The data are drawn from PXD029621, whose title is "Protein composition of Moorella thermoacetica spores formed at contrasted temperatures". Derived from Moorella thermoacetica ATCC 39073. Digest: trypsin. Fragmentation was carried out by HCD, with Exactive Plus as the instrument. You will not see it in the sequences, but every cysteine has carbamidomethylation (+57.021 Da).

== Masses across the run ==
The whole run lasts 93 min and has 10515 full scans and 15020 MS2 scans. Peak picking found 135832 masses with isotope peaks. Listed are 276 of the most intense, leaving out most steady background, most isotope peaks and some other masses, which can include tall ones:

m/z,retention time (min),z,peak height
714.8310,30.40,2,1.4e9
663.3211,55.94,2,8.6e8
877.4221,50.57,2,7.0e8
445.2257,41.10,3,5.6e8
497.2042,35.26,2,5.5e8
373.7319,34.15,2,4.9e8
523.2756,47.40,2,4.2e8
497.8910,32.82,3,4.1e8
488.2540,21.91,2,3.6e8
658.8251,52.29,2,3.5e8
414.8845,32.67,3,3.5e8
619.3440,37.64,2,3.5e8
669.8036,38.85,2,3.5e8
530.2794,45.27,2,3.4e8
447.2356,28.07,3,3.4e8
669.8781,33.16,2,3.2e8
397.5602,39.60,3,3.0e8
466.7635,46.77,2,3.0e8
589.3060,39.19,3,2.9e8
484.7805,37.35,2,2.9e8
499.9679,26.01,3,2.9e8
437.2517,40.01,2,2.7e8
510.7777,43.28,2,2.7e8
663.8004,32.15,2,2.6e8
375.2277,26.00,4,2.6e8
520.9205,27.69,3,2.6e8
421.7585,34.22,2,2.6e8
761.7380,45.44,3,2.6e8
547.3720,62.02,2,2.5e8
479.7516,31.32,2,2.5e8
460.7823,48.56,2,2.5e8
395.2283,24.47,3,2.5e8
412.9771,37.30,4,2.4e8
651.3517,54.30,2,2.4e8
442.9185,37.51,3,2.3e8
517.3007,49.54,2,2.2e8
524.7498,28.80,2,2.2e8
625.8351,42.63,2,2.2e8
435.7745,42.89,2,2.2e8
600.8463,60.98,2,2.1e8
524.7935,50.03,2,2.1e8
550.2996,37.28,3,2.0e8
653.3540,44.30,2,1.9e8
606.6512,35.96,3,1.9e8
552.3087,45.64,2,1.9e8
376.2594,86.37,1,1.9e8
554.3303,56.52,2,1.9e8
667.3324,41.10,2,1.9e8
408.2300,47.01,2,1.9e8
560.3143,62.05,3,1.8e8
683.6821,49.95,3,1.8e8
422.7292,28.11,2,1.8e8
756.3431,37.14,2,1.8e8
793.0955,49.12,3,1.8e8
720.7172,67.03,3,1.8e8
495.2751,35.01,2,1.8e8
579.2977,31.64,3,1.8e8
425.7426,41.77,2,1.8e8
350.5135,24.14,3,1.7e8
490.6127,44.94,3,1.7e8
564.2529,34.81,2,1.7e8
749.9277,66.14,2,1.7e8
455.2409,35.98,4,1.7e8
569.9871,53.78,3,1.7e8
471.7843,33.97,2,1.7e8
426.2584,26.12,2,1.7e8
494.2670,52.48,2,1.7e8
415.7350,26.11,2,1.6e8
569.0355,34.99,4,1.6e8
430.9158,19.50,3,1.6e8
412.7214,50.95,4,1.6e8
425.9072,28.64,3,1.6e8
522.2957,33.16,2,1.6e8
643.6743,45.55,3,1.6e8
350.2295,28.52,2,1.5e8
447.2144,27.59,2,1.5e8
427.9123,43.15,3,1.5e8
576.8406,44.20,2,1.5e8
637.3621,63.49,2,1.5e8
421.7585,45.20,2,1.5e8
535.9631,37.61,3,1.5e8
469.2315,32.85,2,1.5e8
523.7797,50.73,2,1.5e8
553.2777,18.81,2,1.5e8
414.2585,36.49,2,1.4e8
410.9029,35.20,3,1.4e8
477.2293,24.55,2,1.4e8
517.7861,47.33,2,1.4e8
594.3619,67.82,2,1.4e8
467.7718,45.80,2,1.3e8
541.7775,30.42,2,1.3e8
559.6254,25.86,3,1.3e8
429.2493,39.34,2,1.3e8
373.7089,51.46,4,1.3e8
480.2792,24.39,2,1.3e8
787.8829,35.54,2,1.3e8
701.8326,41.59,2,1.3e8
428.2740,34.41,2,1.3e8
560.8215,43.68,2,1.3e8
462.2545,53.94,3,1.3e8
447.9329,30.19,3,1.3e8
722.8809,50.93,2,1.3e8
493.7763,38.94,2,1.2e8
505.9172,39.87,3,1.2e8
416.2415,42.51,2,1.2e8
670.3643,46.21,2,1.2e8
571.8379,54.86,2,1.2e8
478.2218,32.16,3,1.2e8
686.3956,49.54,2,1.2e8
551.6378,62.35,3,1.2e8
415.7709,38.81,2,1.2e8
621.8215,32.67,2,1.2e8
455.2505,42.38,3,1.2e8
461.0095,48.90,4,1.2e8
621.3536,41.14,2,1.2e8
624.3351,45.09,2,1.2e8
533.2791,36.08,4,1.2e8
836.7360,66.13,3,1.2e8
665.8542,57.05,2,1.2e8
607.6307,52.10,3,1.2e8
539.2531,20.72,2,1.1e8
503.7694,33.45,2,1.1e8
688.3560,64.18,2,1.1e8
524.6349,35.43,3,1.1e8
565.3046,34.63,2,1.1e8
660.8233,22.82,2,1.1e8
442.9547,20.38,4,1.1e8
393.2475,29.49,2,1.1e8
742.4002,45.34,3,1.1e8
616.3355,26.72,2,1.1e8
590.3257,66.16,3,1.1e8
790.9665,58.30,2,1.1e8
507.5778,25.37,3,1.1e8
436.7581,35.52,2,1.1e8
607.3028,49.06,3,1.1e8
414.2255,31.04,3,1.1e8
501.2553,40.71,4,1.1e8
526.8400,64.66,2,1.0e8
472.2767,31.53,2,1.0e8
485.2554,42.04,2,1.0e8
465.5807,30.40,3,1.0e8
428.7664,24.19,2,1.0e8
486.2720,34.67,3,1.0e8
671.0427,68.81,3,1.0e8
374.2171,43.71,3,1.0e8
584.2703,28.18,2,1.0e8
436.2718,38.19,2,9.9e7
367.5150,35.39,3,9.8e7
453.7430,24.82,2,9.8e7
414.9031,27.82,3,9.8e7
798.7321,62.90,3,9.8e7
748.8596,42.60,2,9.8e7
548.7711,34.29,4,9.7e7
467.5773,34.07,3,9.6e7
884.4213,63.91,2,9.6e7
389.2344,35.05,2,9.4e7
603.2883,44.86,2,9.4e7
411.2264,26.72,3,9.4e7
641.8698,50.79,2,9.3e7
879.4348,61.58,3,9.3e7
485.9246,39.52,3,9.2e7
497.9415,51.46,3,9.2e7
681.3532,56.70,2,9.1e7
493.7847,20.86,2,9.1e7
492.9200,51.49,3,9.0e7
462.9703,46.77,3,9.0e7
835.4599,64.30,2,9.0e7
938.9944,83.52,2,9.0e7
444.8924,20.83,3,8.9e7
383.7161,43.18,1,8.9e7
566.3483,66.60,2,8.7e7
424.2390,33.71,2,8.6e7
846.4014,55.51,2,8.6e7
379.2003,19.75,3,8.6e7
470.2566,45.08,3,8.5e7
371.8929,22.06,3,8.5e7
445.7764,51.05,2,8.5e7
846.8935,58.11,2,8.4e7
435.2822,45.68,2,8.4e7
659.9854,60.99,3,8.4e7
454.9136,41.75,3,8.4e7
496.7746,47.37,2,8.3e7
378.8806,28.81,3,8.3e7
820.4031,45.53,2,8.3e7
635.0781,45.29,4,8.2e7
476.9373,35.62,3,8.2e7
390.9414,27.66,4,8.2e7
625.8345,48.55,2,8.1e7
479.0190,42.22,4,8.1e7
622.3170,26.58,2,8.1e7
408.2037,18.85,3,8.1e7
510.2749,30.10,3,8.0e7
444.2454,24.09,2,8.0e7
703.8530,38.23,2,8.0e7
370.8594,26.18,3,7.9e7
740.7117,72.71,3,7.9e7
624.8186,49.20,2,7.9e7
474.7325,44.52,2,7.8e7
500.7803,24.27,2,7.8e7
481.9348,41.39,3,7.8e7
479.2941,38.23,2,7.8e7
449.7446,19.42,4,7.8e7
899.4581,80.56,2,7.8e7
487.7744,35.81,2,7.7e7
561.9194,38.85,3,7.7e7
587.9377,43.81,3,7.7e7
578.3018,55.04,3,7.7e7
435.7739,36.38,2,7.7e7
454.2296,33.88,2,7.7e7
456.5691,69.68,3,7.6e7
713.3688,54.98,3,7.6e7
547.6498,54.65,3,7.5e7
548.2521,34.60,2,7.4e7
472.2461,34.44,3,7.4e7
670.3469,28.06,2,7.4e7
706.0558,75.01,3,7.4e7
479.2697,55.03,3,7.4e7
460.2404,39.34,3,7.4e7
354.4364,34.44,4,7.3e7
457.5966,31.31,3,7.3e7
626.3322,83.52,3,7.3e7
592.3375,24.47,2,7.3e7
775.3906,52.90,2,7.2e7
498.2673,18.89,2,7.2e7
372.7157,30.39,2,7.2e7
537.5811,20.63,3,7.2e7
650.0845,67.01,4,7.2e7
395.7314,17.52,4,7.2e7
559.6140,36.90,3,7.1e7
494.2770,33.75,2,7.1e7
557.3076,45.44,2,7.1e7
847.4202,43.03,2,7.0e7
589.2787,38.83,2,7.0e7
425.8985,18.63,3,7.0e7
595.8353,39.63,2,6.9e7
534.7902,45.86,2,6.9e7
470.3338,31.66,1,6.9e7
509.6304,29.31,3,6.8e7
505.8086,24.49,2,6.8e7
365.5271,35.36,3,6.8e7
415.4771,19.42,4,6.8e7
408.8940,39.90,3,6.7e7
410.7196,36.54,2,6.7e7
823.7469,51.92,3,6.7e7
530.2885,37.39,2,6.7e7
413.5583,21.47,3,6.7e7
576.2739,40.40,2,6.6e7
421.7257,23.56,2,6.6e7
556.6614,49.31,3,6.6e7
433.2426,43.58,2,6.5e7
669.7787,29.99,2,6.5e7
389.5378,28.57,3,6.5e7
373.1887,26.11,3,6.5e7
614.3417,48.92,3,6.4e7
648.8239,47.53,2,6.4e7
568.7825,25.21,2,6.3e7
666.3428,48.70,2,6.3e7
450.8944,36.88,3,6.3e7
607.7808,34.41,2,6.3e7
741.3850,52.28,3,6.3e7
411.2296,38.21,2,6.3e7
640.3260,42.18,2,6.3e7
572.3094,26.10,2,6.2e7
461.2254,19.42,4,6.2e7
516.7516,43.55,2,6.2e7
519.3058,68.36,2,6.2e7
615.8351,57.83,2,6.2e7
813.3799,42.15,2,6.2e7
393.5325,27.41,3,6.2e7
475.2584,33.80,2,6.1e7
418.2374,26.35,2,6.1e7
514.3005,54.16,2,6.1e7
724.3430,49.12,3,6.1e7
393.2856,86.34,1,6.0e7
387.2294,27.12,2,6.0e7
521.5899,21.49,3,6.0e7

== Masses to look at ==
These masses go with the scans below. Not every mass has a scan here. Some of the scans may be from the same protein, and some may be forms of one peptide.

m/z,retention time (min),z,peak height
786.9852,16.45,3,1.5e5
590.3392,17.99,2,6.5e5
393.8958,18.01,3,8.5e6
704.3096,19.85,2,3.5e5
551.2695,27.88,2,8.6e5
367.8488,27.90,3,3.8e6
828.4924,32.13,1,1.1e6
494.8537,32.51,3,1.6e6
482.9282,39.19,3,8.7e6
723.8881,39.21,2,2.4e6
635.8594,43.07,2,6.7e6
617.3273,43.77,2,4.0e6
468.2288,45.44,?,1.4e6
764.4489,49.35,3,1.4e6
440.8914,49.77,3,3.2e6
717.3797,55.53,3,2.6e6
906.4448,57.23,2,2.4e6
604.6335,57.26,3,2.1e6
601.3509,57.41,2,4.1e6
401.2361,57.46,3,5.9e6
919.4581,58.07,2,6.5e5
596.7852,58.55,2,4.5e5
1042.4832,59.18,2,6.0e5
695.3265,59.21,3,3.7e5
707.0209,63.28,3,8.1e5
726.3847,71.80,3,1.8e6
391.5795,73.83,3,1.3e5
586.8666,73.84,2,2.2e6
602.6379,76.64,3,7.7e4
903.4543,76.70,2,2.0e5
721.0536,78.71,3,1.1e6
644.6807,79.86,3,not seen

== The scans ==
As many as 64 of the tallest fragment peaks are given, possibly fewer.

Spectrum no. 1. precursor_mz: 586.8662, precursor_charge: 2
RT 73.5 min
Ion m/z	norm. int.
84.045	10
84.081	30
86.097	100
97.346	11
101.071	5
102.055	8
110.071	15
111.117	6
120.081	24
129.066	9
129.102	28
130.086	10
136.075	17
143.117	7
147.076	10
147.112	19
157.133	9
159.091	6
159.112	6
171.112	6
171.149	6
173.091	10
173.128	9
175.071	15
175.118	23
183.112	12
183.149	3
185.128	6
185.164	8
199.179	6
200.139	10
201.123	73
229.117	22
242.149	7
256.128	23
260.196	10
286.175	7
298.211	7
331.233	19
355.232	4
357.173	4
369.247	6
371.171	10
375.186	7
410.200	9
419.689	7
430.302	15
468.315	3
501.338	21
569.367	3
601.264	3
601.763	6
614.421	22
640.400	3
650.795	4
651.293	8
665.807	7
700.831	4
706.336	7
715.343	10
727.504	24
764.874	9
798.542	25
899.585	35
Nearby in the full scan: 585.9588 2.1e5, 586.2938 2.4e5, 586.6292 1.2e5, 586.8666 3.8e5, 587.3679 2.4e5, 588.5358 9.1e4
Peak identities:
mz,ion
147.112,y1 +K
260.196,y2 +L
331.233,y3 +A
430.302,y4 +V
501.338,y5 +A
614.421,y6 +L
727.504,y7 +L
798.542,y8 +A
899.585,y9 +T
175.071,b2 +SS
375.186,b4 +VT
129.102,y1-H2O
130.086,y1-NH3
256.128,b3-H2O
357.173,b4-H2O
147.076,a2
143.117,AV-CO internal
157.133,AL-CO internal
171.112,AV internal
173.091,TA internal
173.128,VT-CO internal
183.112,VT-H2O internal
185.128,AL internal
201.123,VT internal
242.149,AVA internal
286.175,TAL internal
298.211,ALL internal
355.232,LAVA internal
369.247,ALLA internal
84.081,imm. K-NH3
86.097,imm. L/I
Match: SSVTALLAVALK, 99%

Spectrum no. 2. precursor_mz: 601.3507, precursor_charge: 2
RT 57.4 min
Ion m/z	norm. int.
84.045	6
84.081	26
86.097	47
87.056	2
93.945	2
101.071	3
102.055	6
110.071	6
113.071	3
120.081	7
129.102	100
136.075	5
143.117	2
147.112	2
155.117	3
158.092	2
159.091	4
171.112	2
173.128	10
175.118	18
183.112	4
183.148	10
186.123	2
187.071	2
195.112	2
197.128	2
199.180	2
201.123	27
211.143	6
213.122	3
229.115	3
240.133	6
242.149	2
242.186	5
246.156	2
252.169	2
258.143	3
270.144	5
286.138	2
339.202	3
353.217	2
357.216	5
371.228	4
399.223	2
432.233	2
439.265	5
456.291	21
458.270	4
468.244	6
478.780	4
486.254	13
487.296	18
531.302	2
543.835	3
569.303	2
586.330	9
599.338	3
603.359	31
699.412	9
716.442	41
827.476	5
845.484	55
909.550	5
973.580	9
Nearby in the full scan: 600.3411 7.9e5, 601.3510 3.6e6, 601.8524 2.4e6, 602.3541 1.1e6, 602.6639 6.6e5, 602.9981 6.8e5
Peak identities:
mz,ion
175.118,y1 +R
246.156,y2 +A
456.291,y4 +PI
603.359,y5 +F
716.442,y6 +I
845.484,y7 +E
973.580,y8 +K
487.296,y8++
543.835,y9++ +L
229.115,b2 +DL
486.254,b4 +KE
599.338,b5 +I
158.092,y1-NH3
439.265,y4-NH3
586.330,y5-NH3
699.412,y6-NH3
827.476,y7-H2O
339.202,b3-H2O
468.244,b4-H2O
201.123,a2
183.148,PI-CO internal
211.143,PI internal
240.133,KE-H2O internal
242.186,LK internal
258.143,KE internal
353.217,LKE-H2O internal
371.228,LKE internal
84.045,imm. E-H2O
84.081,imm. K-NH3
86.097,imm. L/I
102.055,imm. E
120.081,imm. F
Match: DLKEIFPIAR, 99%

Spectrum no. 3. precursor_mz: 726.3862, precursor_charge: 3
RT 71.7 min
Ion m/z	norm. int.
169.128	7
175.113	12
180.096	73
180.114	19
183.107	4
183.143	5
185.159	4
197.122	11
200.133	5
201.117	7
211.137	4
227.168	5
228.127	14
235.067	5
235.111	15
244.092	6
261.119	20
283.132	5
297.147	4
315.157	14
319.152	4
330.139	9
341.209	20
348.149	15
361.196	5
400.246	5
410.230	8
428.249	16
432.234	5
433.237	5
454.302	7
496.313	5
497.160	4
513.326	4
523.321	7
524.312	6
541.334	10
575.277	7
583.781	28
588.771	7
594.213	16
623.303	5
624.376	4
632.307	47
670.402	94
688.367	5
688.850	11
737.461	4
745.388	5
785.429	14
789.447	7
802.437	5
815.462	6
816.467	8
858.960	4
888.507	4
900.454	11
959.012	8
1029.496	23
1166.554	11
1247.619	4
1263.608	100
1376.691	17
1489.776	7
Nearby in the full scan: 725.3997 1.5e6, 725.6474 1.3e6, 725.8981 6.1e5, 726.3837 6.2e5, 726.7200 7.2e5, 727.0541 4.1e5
Peak identities:
mz,ion
361.196,y2 +WR
670.402,y5 +PVI
785.429,y6 +D
900.454,y7 +D
1029.496,y8 +E
1166.554,y9 +H
583.781,y9++
1263.608,y10 +P
632.307,y10++
1376.691,y11 +L
688.850,y11++
1489.776,y12 +L
745.388,y12++
858.960,y14++ +NL
959.012,y16++ +SL
688.367,b6
623.303,y10-H2O++
428.249,SLNL internal
454.302,LNLL internal
497.160,HEDD internal
594.213,PHEDD internal
Match: IM(ox)SLNLLLPHEDDPVIWR, 99%

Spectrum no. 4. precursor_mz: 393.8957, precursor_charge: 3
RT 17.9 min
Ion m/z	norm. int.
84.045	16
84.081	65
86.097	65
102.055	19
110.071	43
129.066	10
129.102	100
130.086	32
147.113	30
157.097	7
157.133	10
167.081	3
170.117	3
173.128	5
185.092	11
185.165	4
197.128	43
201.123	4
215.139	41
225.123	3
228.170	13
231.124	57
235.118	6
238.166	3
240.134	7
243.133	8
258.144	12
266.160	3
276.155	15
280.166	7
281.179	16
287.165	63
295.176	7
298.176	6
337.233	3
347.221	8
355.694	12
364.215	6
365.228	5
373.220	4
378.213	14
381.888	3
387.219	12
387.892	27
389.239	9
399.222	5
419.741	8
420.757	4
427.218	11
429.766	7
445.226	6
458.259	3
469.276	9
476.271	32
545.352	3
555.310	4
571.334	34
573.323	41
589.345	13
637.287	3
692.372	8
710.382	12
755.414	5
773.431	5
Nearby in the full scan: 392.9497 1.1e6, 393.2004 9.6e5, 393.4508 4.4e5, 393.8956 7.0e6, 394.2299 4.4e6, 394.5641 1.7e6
Peak identities:
mz,ion
147.113,y1 +K
276.155,y2 +E
389.239,y3 +I
476.271,y4 +S
573.323,y5 +P
287.165,y5++
710.382,y6 +H
355.694,y6++
419.741,y7++ +K
280.166,y7+++
469.276,y8++ +V
243.133,b2 +EI
129.102,y1-H2O
130.086,y1-NH3
258.144,y2-H2O
458.259,y4-H2O
555.310,y5-H2O
692.372,y6-H2O
225.123,b2-H2O
589.345,b5-H2O
295.176,b5-H2O++
773.431,b7-H2O
387.219,b7-H2O++
102.055,a1
215.139,a2
387.892,precursor-H2O+++
157.097,PS-CO internal
167.081,PS-H2O internal
173.128,SI-CO internal
185.092,PS internal
201.123,SI internal
228.170,VK internal
235.118,HP internal
238.166,KH-CO internal
266.160,KH internal
298.176,PSI internal
365.228,VKH internal
427.218,PSIE internal
84.045,imm. E-H2O
84.081,imm. K-NH3
86.097,imm. L/I
110.071,imm. H
Match: EIVKHPSIEK, 99%

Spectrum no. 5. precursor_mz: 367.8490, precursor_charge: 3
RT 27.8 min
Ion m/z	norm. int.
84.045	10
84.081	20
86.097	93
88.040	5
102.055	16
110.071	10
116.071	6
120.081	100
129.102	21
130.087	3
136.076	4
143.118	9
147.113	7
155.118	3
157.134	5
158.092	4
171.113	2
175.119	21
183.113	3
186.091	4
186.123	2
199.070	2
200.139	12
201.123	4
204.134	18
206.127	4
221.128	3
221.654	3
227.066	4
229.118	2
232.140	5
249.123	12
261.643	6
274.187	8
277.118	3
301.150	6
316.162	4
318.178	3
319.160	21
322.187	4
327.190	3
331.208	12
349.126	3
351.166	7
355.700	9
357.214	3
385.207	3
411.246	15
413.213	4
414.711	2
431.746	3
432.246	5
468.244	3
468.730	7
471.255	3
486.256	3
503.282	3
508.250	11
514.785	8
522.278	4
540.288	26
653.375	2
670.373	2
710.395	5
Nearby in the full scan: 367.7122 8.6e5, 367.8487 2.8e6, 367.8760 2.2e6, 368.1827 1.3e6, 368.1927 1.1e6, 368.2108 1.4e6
Peak identities:
mz,ion
175.119,y1 +R
274.187,y2 +V
411.246,y3 +H
206.127,y3++
540.288,y4 +E
653.375,y5 +I
327.190,y5++
710.395,y6 +G
355.700,y6++
413.213,y7++ +D
277.118,b2 +FE
158.092,y1-NH3
522.278,y4-H2O
261.643,y4-H2O++
468.730,y8-H2O++
249.123,a2
143.118,GI-CO internal
171.113,GI internal
84.045,imm. E-H2O
86.097,imm. L/I
88.040,imm. D
102.055,imm. E
110.071,imm. H
120.081,imm. F
Match: FEDGIEHVR, 99%

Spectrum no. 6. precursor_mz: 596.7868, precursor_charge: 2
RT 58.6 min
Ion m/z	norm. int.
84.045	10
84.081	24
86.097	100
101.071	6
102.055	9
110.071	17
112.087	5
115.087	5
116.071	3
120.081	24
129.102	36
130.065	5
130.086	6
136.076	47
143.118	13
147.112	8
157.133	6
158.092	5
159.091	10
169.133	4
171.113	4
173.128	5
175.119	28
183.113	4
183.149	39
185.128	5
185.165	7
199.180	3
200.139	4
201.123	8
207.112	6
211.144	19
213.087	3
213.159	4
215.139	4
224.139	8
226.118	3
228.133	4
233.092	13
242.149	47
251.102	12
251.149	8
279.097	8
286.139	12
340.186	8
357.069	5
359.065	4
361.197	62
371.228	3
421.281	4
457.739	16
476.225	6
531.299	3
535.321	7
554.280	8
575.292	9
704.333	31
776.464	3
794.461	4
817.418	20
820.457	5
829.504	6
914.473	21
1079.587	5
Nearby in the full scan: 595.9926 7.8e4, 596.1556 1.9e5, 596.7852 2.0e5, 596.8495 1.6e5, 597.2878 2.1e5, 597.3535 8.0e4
Peak identities:
mz,ion
175.119,y1 +R
361.197,y2 +W
476.225,y3 +D
575.292,y4 +V
704.333,y5 +E
817.418,y6 +L
914.473,y7 +P
457.739,y7++
279.097,b2 +YD
158.092,y1-NH3
251.102,a2
183.149,PL-CO internal
211.144,PL internal
213.087,DP internal
340.186,PLE internal
554.280,PLEVD internal
84.045,imm. E-H2O
86.097,imm. L/I
102.055,imm. E
112.087,imm. R-NH3
136.076,imm. Y
159.091,imm. W
Match: YDPLEVDWR, 99%

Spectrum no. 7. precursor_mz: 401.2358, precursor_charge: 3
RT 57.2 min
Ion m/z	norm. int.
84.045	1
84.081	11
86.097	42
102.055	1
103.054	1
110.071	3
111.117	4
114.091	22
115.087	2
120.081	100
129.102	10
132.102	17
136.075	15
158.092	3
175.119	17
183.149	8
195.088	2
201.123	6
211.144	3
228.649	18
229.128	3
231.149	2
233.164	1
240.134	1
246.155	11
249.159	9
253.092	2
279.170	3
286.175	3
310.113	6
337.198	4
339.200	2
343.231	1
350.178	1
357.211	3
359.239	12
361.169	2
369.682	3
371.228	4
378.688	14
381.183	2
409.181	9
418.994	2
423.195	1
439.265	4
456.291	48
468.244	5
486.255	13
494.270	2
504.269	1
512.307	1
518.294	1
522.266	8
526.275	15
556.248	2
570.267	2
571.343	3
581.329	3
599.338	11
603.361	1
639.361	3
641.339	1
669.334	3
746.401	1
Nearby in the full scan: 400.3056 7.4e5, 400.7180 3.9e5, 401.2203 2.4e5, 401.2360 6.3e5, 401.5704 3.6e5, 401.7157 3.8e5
The same neutral mass as scan 2, in a different charge state and at about the same time. The peaks in common include that scan's b4, b5, y1, y2, y4 and y5.
Peak identities:
mz,ion
175.119,y1 +R
246.155,y2 +A
359.239,y3 +I
456.291,y4 +P
228.649,y4++
603.361,y5 +F
357.211,b3 +DLK
486.255,b4 +E
599.338,b5 +I
746.401,b6 +F
158.092,y1-NH3
229.128,y2-NH3
439.265,y4-NH3
339.200,b3-H2O
468.244,b4-H2O
581.329,b5-H2O
201.123,a2
571.343,a5
183.149,PI-CO internal
211.144,PI internal
371.228,LKE internal
518.294,KEIF internal
84.045,imm. E-H2O
84.081,imm. K-NH3
86.097,imm. L/I
102.055,imm. E
120.081,imm. F
Match: DLKEIFPIAR, 99%

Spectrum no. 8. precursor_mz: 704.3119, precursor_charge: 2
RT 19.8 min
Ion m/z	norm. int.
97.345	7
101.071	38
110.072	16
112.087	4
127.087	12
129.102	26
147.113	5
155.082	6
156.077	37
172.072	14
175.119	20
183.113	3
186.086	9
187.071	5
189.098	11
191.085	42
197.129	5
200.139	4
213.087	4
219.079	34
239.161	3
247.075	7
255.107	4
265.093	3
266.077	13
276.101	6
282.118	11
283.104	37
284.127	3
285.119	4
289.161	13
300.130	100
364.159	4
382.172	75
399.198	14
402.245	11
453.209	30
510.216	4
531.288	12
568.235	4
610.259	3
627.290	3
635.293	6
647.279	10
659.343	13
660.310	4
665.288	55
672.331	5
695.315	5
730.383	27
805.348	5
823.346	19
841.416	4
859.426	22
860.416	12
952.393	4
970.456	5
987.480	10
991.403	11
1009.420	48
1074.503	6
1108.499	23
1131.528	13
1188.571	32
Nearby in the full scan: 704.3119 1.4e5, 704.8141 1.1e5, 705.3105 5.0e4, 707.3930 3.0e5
Peak identities:
mz,ion
156.077,y1 +H
285.119,y2 +E
382.172,y3 +P
453.209,y4 +A
568.235,y5 +D
665.288,y6 +P
952.393,y9 +EGT
1009.420,y10 +G
1108.499,y11 +V
172.072,b2 +NG
300.130,b3 +Q
399.198,b4 +V
364.159,y3-H2O
805.348,y8-H2O
991.403,y10-H2O
610.259,y12-NH3++
282.118,b3-H2O
283.104,b3-NH3
186.086,GQ internal
187.071,GE internal
213.087,PD internal
510.216,PDAPE internal
101.071,imm. Q
110.072,imm. H
Match: NGQVGEGTPDAPEH, 99%

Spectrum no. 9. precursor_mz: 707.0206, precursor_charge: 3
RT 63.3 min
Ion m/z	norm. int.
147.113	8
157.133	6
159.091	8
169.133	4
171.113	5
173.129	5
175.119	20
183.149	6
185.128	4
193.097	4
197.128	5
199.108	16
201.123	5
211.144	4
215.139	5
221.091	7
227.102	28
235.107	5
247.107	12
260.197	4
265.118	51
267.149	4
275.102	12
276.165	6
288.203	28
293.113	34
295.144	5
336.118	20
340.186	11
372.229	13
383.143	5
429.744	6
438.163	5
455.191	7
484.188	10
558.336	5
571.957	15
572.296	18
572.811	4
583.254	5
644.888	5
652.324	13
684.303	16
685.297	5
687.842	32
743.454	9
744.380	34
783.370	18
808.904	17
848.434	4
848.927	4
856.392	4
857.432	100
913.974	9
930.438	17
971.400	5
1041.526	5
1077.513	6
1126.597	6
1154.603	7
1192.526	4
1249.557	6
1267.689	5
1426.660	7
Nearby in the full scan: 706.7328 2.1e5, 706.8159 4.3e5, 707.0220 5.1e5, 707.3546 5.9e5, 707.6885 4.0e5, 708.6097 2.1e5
Peak identities:
mz,ion
175.119,y1 +R
288.203,y2 +I
743.454,y6
372.229,y6++
429.744,y7++ +D
652.324,y11++
687.842,y12++ +A
744.380,y13++ +I
808.904,y14++ +E
857.432,y15++ +P
571.957,y15+++
913.974,y16++ +L
293.113,b2 +EY
848.434,y15-H2O++
275.102,b2-H2O
265.118,a2
157.133,IA-CO internal
171.113,GL internal
183.149,LP-CO internal
185.128,IA internal
199.108,PE-CO internal
211.144,LP internal
227.102,PE internal
340.186,LPE internal
572.296,y15+++ iso1
Match: EYLPEIACGLDDARVEIR, 99%

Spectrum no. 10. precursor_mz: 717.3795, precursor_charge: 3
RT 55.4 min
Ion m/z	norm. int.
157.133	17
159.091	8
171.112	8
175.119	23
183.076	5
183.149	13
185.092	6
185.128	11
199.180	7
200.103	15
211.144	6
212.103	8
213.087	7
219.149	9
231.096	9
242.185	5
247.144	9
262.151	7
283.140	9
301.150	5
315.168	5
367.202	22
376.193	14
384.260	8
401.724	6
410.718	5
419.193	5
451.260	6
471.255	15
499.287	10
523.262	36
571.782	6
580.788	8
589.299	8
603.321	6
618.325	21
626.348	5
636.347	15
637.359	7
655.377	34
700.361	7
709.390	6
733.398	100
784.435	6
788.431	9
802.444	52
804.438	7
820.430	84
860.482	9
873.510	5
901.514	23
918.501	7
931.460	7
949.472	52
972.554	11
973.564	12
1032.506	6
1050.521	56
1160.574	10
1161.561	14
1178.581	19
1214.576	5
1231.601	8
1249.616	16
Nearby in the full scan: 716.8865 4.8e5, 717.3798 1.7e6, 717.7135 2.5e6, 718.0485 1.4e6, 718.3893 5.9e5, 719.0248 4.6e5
Peak identities:
mz,ion
175.119,y1 +R
262.151,y2 +S
376.193,y3 +N
523.262,y4 +F
636.347,y5 +I
733.398,y6 +P
367.202,y6++
820.430,y7 +S
410.718,y7++
949.472,y8 +E
1050.521,y9 +T
1178.581,y10 +Q
1249.616,y11 +A
185.128,b2 +AL
384.260,b4 +KA
499.287,b5 +D
655.377,b7 +GV
802.444,b8 +F
401.724,b8++
901.514,b9 +V
451.260,b9++
972.554,b10 +A
931.460,y8-H2O
1032.506,y9-H2O
1160.574,y10-H2O
1161.561,y10-NH3
580.788,y10-H2O++
1231.601,y11-H2O
784.435,b8-H2O
700.361,b14-H2O++
157.133,a2
171.112,VA internal
183.149,PI-CO internal
185.092,SP internal
200.103,AQ internal
211.144,PI internal
213.087,TE-H2O internal
219.149,VF-CO internal
231.096,TE internal
242.185,LK internal
247.144,VF internal
283.140,AQT-H2O internal
301.150,AQT internal
315.168,KAD internal
419.193,DGVF internal
973.564,b10 iso1
Match: ALKADGVFVAQTESPIFNSR, 99%

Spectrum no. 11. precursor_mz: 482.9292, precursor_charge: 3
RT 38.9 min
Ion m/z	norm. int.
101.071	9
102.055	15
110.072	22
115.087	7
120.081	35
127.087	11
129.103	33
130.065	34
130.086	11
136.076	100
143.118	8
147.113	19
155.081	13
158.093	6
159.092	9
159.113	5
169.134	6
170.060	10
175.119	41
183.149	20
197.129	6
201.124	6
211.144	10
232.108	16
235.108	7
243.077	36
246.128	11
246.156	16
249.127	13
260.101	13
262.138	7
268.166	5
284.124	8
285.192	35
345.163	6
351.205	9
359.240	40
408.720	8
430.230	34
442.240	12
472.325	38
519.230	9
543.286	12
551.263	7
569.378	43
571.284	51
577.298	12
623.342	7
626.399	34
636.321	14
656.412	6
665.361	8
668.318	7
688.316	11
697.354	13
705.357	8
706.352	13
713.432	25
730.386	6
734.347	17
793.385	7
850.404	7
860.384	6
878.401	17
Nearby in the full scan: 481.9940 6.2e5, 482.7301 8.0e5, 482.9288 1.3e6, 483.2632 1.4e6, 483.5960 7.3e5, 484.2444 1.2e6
Peak identities:
mz,ion
175.119,y1 +R
246.156,y2 +A
359.240,y3 +L
472.325,y4 +L
569.378,y5 +P
285.192,y5++
626.399,y6 +G
713.432,y7 +S
442.240,b4
571.284,b5 +E
734.347,b6 +Y
878.401,b8 +SG
158.093,y1-NH3
860.384,b8-H2O
543.286,a5
706.352,a6
850.404,a8
127.087,GP-CO internal
155.081,GP internal
183.149,PL-CO internal
211.144,PL internal
268.166,GPL internal
102.055,imm. E
136.076,imm. Y
Match: GRVEEYSGPLLAR, 99%

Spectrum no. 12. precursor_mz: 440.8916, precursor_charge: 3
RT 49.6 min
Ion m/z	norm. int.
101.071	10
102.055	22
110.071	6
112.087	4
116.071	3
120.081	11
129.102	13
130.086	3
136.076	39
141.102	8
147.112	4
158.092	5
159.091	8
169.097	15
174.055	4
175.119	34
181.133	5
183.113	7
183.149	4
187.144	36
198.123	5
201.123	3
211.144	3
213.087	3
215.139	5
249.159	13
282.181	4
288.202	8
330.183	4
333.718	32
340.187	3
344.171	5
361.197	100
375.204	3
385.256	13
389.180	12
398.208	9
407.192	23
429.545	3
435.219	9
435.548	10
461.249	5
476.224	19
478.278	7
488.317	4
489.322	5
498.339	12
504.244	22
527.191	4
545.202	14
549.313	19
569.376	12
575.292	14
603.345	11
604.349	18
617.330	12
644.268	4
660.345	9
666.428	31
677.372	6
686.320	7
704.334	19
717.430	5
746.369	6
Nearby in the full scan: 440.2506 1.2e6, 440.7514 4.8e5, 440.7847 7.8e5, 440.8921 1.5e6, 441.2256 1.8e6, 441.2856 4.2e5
Compared with scan 6, this peptide measures about 128.09 Da heavier. The peaks in common include that scan's y1, y2, y3, y4 and y5. Shifted by that mass: scan 6's b2 to 407.192 (b3 here).
Peak identities:
mz,ion
175.119,y1 +R
361.197,y2 +W
476.224,y3 +D
575.292,y4 +V
704.334,y5 +E
407.192,b3 +KYD
504.244,b4 +P
617.330,b5 +L
746.369,b6 +E
158.092,y1-NH3
344.171,y2-NH3
686.320,y5-H2O
389.180,b3-H2O
435.219,precursor-NH3+++
183.149,PL-CO internal
211.144,PL internal
213.087,DP internal
340.187,PLE internal
102.055,imm. E
112.087,imm. R-NH3
136.076,imm. Y
159.091,imm. W
Match: KYDPLEVDWR, 99%

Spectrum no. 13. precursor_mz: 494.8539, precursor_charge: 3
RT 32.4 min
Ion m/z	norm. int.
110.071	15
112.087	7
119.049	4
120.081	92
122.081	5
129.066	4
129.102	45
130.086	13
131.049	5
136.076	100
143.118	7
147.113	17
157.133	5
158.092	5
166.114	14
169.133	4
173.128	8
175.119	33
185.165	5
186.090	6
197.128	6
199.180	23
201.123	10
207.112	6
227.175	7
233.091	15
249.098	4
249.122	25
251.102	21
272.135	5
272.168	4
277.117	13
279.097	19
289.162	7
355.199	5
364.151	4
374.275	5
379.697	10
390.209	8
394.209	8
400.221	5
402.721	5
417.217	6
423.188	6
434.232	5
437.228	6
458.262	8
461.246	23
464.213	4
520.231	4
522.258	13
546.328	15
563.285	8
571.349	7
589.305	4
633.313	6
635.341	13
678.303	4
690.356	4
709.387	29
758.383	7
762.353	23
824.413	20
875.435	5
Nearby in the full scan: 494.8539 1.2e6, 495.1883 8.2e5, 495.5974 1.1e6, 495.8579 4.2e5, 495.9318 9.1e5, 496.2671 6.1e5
Peak identities: no ion series assigned
Match: no reliable match

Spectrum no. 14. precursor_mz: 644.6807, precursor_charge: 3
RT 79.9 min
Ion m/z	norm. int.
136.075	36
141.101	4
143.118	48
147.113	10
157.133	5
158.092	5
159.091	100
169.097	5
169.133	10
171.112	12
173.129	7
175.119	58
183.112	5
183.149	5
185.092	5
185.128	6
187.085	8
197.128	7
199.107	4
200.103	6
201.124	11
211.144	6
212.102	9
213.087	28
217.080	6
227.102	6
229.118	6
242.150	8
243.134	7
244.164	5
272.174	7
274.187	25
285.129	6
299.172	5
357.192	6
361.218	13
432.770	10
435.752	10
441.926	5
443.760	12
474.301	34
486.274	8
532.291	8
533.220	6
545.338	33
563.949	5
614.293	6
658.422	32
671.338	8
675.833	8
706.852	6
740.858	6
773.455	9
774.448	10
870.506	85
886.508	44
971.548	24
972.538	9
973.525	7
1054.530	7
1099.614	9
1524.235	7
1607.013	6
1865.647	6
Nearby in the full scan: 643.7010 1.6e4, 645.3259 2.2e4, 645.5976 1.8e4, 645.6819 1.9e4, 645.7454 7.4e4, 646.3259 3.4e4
Peak identities:
mz,ion
175.119,y1 +R
274.187,y2 +V
361.218,y3 +S
474.301,y4 +I
545.338,y5 +A
658.422,y6 +L
773.455,y7 +D
870.506,y8 +P
435.752,y8++
971.548,y9 +T
486.274,y9++
1099.614,y10 +Q
171.112,b2 +GI
357.192,b3 +W
158.092,y1-NH3
143.118,a2
157.133,LA-CO internal
173.129,IS-CO internal
183.112,IS-H2O internal
185.092,PD-CO internal
185.128,LA internal
199.107,TP internal
201.124,IS internal
213.087,PD internal
217.080,SE internal
229.118,DL internal
242.150,LQ internal
243.134,EL internal
159.091,imm. W
Match: GIWFSELQTPDLAISVR, 99%

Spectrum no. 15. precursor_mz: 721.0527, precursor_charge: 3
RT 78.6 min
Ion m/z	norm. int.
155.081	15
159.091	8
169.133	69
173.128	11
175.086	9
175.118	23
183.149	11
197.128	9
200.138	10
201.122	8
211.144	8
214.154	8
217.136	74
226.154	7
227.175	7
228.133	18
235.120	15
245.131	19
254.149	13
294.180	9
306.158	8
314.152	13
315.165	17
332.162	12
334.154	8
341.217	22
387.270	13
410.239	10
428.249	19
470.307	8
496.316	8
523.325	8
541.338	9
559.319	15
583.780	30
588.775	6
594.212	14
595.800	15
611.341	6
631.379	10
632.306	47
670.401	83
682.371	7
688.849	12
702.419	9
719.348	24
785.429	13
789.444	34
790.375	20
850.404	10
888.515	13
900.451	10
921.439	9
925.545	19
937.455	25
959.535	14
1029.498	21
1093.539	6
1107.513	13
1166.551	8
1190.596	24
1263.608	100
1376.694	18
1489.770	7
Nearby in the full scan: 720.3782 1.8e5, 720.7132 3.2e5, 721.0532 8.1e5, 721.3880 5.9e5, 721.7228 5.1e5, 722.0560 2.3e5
Against scan 3, this peptide measures about 16.00 Da lighter. Recurring here: that scan's y8, y9, y9++, y10, y10++, y11, y11++ and y12.
Peak identities:
mz,ion
175.118,y1 +R
670.401,y5
785.429,y6 +D
900.451,y7 +D
1029.498,y8 +E
1166.551,y9 +H
583.780,y9++
1263.608,y10 +P
632.306,y10++
1376.694,y11 +L
688.849,y11++
1489.770,y12 +L
245.131,b2 +IM
332.162,b3 +S
314.152,b3-H2O
217.136,a2
169.133,PV-CO internal
173.128,SL-CO internal
183.149,LP-CO internal
197.128,PV internal
200.138,LN-CO internal
201.122,SL internal
211.144,LP internal
227.175,LL internal
228.133,LN internal
235.120,PH internal
315.165,SLN internal
341.217,LNL internal
428.249,SLNL internal
594.212,PHEDD internal
159.091,imm. W
Match: IMSLNLLLPHEDDPVIWR, 99%

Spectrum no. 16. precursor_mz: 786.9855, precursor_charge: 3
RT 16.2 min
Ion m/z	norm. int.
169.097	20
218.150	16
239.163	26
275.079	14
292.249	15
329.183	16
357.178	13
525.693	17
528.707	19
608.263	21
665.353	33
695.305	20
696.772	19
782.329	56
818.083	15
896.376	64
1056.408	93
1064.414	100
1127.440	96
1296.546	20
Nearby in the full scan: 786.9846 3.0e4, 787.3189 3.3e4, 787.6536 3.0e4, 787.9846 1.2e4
Peak identities:
mz,ion
218.150,y2 +AK
608.263,y5 +TCE
695.305,y6 +S
782.329,y7 +S
896.376,y8 +N
1056.408,y9 +C
528.707,y9++
1127.440,y10 +A
329.183,b3 +AKE
1064.414,b9
696.772,y13-NH3++
169.097,PA internal
275.079,CN internal
Match: AKEACETCNPAACNSSTCEAK, 90%

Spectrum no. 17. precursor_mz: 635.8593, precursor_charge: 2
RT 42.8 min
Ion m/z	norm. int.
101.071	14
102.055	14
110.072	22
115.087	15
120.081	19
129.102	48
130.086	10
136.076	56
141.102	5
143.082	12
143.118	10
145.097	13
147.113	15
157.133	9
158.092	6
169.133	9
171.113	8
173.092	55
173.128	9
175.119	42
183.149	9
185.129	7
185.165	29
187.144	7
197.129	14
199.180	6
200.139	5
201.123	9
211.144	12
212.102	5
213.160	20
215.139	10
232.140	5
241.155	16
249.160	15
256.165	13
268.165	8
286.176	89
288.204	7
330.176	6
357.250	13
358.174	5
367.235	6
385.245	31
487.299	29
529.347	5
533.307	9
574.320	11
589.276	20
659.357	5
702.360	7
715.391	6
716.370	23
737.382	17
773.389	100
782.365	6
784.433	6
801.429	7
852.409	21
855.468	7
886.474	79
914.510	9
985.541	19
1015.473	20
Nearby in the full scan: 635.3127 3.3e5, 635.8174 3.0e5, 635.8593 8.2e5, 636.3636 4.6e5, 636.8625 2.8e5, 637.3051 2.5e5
Peak identities:
mz,ion
175.119,y1 +R
487.299,y5
330.176,y7++ +GD
716.370,y8 +G
773.389,y9 +G
886.474,y10 +I
985.541,y11 +V
173.092,b2 +TA
286.176,b3 +L
385.245,b4 +V
158.092,y1-NH3
268.165,b3-H2O
367.235,b4-H2O
145.097,a2
357.250,a4
143.118,IG-CO internal
157.133,AL-CO internal
171.113,IG internal
185.129,AL internal
185.165,LV-CO internal
213.160,LV internal
256.165,GVV internal
Match: TALVIGGGDGGVVR, 99%

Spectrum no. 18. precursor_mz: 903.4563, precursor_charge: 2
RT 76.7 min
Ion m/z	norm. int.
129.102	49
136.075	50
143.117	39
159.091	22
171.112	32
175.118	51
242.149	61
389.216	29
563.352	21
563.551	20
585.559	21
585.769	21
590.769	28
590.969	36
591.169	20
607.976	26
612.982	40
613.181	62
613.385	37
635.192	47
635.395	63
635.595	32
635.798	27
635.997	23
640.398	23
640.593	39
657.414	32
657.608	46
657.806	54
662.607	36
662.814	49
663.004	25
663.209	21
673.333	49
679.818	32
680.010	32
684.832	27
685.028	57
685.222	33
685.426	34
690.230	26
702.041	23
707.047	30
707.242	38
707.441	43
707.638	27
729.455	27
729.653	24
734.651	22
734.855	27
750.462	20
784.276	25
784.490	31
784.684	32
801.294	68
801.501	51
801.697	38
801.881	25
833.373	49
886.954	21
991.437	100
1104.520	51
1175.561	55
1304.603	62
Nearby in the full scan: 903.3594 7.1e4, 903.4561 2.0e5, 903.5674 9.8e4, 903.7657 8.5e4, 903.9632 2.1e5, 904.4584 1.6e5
Peak identities:
mz,ion
175.118,y1 +R
673.333,y5
833.373,y6 +C
991.437,y8 +SA
1104.520,y9 +L
1175.561,y10 +A
1304.603,y11 +E
171.112,b2 +GI
242.149,b3 +A
389.216,b4 +F
143.117,a2
159.091,imm. W
Match: GIAFIEALSACPTNWR, 99%

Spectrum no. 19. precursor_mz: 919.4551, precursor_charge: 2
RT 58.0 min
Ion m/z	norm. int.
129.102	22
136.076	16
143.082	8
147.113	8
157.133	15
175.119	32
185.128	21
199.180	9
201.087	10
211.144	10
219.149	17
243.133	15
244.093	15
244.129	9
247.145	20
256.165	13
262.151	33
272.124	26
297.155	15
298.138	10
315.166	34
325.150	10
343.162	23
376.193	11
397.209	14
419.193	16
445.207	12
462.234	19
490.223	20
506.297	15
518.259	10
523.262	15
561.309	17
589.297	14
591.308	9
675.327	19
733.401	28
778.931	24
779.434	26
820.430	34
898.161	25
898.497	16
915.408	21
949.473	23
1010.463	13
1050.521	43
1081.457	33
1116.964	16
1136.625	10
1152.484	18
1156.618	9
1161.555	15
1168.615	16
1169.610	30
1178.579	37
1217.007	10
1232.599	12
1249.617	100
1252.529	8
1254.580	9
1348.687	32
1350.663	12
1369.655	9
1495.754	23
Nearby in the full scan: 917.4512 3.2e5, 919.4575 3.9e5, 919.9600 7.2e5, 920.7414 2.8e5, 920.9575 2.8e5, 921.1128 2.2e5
Compared with scan 10, this peptide measures about 312.22 Da lighter. Recurring here: that scan's y3, y4, y6, y7, y8, y9, y10 and y11. Shifted by that mass: that scan's b7 to 343.162 (b4 here), b9 to 589.297 (b6 here).
Peak identities:
mz,ion
175.119,y1 +R
262.151,y2 +S
376.193,y3 +N
523.262,y4 +F
733.401,y6 +PI
820.430,y7 +S
949.473,y8 +E
1050.521,y9 +T
1178.579,y10 +Q
1249.617,y11 +A
1348.687,y12 +V
1495.754,y13 +F
244.093,b3 +ADG
343.162,b4 +V
589.297,b6 +FV
1161.555,y10-NH3
1232.599,y11-NH3
325.150,b4-H2O
315.166,a4
211.144,PI internal
219.149,VF-CO internal
247.145,VF internal
272.124,DGV internal
419.193,DGVF internal
462.234,IFNS internal
Match: ADGVFVAQTESPIFNSR, 99%

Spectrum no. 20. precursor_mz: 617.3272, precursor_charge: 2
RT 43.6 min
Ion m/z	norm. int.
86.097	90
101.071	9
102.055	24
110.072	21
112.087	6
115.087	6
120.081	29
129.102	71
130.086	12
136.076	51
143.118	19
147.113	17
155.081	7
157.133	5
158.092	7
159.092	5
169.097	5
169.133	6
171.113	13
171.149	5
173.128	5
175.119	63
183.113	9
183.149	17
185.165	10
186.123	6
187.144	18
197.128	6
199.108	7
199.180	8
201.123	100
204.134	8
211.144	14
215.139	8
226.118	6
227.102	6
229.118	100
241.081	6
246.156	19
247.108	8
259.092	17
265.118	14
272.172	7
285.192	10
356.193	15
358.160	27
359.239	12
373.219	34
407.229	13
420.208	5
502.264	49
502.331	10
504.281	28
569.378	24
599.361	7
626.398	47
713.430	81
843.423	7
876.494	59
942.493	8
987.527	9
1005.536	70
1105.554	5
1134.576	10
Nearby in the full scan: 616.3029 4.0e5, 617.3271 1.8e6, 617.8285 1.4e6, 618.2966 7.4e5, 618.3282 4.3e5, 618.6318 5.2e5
Against scan 11, this peptide measures about 213.13 Da lighter. The peaks in common include that scan's y1, y2, y3, y5, y5++, y6 and y7. Moved by the same mass: scan 11's b4 to 229.118 (b2 here), b5 to 358.160 (b3 here).
Peak identities:
mz,ion
175.119,y1 +R
246.156,y2 +A
359.239,y3 +L
569.378,y5 +PL
285.192,y5++
626.398,y6 +G
713.430,y7 +S
876.494,y8 +Y
1005.536,y9 +E
1134.576,y10 +E
229.118,b2 +VE
358.160,b3 +E
158.092,y1-NH3
987.527,y9-H2O
201.123,a2
155.081,GP internal
183.149,PL-CO internal
211.144,PL internal
241.081,EE-H2O internal
259.092,EE internal
86.097,imm. L/I
102.055,imm. E
112.087,imm. R-NH3
136.076,imm. Y
Match: VEEYSGPLLAR, 99%

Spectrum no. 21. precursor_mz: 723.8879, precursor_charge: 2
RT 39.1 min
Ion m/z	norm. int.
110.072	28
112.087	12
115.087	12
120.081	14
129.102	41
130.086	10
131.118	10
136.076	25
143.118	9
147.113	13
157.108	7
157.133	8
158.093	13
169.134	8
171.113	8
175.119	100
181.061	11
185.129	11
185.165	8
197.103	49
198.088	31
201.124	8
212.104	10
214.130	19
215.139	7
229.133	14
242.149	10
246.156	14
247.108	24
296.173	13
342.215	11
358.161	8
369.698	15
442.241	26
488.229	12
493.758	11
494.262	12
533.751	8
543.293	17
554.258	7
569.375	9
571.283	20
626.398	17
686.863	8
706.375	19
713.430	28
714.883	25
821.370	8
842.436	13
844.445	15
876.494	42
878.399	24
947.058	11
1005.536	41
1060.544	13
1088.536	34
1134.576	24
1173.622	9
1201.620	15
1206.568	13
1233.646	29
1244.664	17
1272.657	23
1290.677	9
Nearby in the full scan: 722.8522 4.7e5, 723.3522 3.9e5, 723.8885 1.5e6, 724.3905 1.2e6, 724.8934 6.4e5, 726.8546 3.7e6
The same neutral mass as scan 11, at another charge and at about the same time. Shared peaks include scan 11's b4, b5, b8, y1, y2, y5, y6 and y7.
Peak identities:
mz,ion
175.119,y1 +R
246.156,y2 +A
569.375,y5 +PLL
626.398,y6 +G
713.430,y7 +S
876.494,y8 +Y
1005.536,y9 +E
1134.576,y10 +E
1233.646,y11 +V
214.130,b2 +GR
442.241,b4 +VE
571.283,b5 +E
878.399,b8 +YSG
488.229,b9++ +P
1088.536,b10 +L
1201.620,b11 +L
1272.657,b12 +A
157.108,y1-H2O
158.093,y1-NH3
342.215,y3-NH3
494.262,y9-H2O++
686.863,y12-NH3++
197.103,b2-NH3
296.173,b3-NH3
554.258,b5-NH3
1060.544,a10
1173.622,a11
1244.664,a12
714.883,precursor-H2O++
157.133,LA-CO internal
185.129,LA internal
358.161,VEE internal
112.087,imm. R-NH3
136.076,imm. Y
Match: GRVEEYSGPLLAR, 99%

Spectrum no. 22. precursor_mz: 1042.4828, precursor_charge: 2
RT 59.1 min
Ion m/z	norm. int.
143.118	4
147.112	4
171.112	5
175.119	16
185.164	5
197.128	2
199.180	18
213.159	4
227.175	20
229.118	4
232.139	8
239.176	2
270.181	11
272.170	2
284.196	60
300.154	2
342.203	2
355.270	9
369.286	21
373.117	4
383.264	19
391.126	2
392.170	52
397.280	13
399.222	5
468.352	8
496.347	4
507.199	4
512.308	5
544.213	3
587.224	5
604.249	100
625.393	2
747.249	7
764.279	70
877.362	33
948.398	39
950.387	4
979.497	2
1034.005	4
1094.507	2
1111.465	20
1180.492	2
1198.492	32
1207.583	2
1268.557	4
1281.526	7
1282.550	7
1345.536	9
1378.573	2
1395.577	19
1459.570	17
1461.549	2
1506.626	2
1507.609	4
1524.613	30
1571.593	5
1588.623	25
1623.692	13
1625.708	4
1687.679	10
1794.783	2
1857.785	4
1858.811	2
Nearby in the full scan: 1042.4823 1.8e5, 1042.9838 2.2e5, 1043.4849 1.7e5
Peak identities:
mz,ion
175.119,y1 +R
232.139,y2 +G
392.170,y3 +C
507.199,y4 +D
604.249,y5 +P
764.279,y6 +C
877.362,y7 +L
948.398,y8 +A
1111.465,y9 +Y
1198.492,y10 +S
1345.536,y11 +M(ox)
1459.570,y12 +N
1588.623,y13 +E
1687.679,y14 +V
1857.785,y16 +GL
227.175,b2 +IL
284.196,b3 +G
397.280,b4 +L
496.347,b5 +V
625.393,b6 +E
587.224,y5-NH3
747.249,y6-NH3
1180.492,y10-H2O
1281.526,y11-CH4SO
1395.577,y12-CH4SO
1524.613,y13-CH4SO
1571.593,y13-NH3
1623.692,y14-CH4SO
199.180,a2
369.286,a4
468.352,a5
143.118,LG-CO internal
171.112,LG internal
185.164,LV-CO internal
213.159,LV internal
229.118,VE internal
270.181,GLV internal
342.203,LVE internal
373.117,CPD internal
383.264,LGLV internal
391.126,ENM(ox) internal
399.222,GLVE internal
Match: ILGLVENM(ox)SYALCPDCGR, 99%

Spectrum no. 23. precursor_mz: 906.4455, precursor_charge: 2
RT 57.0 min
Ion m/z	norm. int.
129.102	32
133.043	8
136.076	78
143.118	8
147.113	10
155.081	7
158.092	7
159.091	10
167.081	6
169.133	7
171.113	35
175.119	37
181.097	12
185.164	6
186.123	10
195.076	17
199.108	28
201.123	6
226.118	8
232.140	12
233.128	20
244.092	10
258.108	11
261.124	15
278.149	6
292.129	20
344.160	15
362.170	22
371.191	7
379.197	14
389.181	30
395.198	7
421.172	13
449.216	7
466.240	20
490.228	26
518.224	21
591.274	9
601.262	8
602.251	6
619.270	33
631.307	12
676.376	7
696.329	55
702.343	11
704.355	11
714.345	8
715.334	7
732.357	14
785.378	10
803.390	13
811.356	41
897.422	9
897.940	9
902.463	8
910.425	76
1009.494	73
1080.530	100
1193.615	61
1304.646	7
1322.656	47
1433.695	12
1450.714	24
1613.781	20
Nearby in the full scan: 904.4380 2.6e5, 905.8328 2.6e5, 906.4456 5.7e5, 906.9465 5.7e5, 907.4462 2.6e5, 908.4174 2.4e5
Peak identities:
mz,ion
175.119,y1 +R
232.140,y2 +G
466.240,y4 +AY
696.329,y6 +TE
811.356,y7 +D
910.425,y8 +V
1009.494,y9 +V
1080.530,y10 +A
1193.615,y11 +L
1322.656,y12 +E
1450.714,y13 +Q
1613.781,y14 +Y
199.108,b2 +TP
362.170,b3 +Y
490.228,b4 +Q
619.270,b5 +E
732.357,b6 +L
803.390,b7 +A
902.463,b8 +V
158.092,y1-NH3
449.216,y4-NH3
1304.646,y12-H2O
1433.695,y13-NH3
181.097,b2-H2O
344.160,b3-H2O
601.262,b5-H2O
714.345,b6-H2O
715.334,b6-NH3
785.378,b7-H2O
171.113,a2
591.274,a5
704.355,a6
233.128,PY-CO internal
258.108,QE internal
261.124,PY internal
292.129,YQ internal
371.191,QEL internal
389.181,PYQ internal
421.172,YQE internal
518.224,PYQE internal
631.307,PYQEL internal
702.343,PYQELA internal
136.076,imm. Y
Match: TPYQELAVVDTEAYGR, 99%

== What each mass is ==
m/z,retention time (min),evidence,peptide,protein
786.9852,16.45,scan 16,AKEACETCNPAACNSSTCEAK,Iron-sulfur cluster carrier protein (Q2RHY3)
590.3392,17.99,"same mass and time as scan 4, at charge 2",EIVKHPSIEK,speE
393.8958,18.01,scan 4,EIVKHPSIEK,speE
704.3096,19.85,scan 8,NGQVGEGTPDAPEH,2-oxoglutarate synthase (Q2RMG5)
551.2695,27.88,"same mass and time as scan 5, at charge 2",FEDGIEHVR,speE
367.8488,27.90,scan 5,FEDGIEHVR,speE
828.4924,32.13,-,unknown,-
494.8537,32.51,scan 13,unknown,-
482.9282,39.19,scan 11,GRVEEYSGPLLAR,Iron-sulfur cluster carrier protein (Q2RHY3)
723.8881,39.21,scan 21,GRVEEYSGPLLAR,Iron-sulfur cluster carrier protein (Q2RHY3)
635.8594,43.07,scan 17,TALVIGGGDGGVVR,speE
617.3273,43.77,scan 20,VEEYSGPLLAR,Iron-sulfur cluster carrier protein (Q2RHY3)
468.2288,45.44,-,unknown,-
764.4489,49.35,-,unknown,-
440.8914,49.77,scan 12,KYDPLEVDWR,speE
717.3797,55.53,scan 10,ALKADGVFVAQTESPIFNSR,speE
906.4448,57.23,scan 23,TPYQELAVVDTEAYGR,speE
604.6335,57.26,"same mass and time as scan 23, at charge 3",TPYQELAVVDTEAYGR,speE
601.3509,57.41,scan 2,DLKEIFPIAR,speE
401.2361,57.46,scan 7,DLKEIFPIAR,speE
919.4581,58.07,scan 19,ADGVFVAQTESPIFNSR,speE
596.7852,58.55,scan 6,YDPLEVDWR,speE
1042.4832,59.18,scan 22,ILGLVENM(ox)SYALCPDCGR,Iron-sulfur cluster carrier protein (Q2RHY3)
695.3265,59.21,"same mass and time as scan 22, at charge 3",ILGLVENM(ox)SYALCPDCGR,Iron-sulfur cluster carrier protein (Q2RHY3)
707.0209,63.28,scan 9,EYLPEIACGLDDARVEIR,speE
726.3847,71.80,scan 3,IM(ox)SLNLLLPHEDDPVIWR,Iron-sulfur cluster carrier protein (Q2RHY3)
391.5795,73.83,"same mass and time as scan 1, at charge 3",SSVTALLAVALK,Iron-sulfur cluster carrier protein (Q2RHY3)
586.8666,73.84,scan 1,SSVTALLAVALK,Iron-sulfur cluster carrier protein (Q2RHY3)
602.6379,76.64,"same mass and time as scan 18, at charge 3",GIAFIEALSACPTNWR,2-oxoglutarate synthase (Q2RMG5)
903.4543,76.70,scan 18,GIAFIEALSACPTNWR,2-oxoglutarate synthase (Q2RMG5)
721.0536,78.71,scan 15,IMSLNLLLPHEDDPVIWR,Iron-sulfur cluster carrier protein (Q2RHY3)
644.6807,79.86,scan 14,GIWFSELQTPDLAISVR,speE

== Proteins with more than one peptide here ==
- Scans 1, 3, 11, 15, 16, 20, 21 and 22: 6 peptides of Iron-sulfur cluster carrier protein (Moth_1654, Q2RHY3). These scans cover residues 2-22, 51-62, 108-125, 200-217 and 255-267 of its 279 residues.
- Scans 2, 4, 5, 6, 7, 9, 10, 12, 14, 17, 19 and 23: 11 peptides of Polyamine aminopropyltransferase (speE, Q2RHH3). These scans cover residues 3-19, 29-44, 79-102, 118-144, 179-198, 206-215 and 237-246 of its 283 residues.
- Scans 8 and 18: 2 peptides of 2-oxoglutarate synthase (Moth_0034, Q2RMG5). These scans cover residues 205-220 and 251-264 of its 264 residues.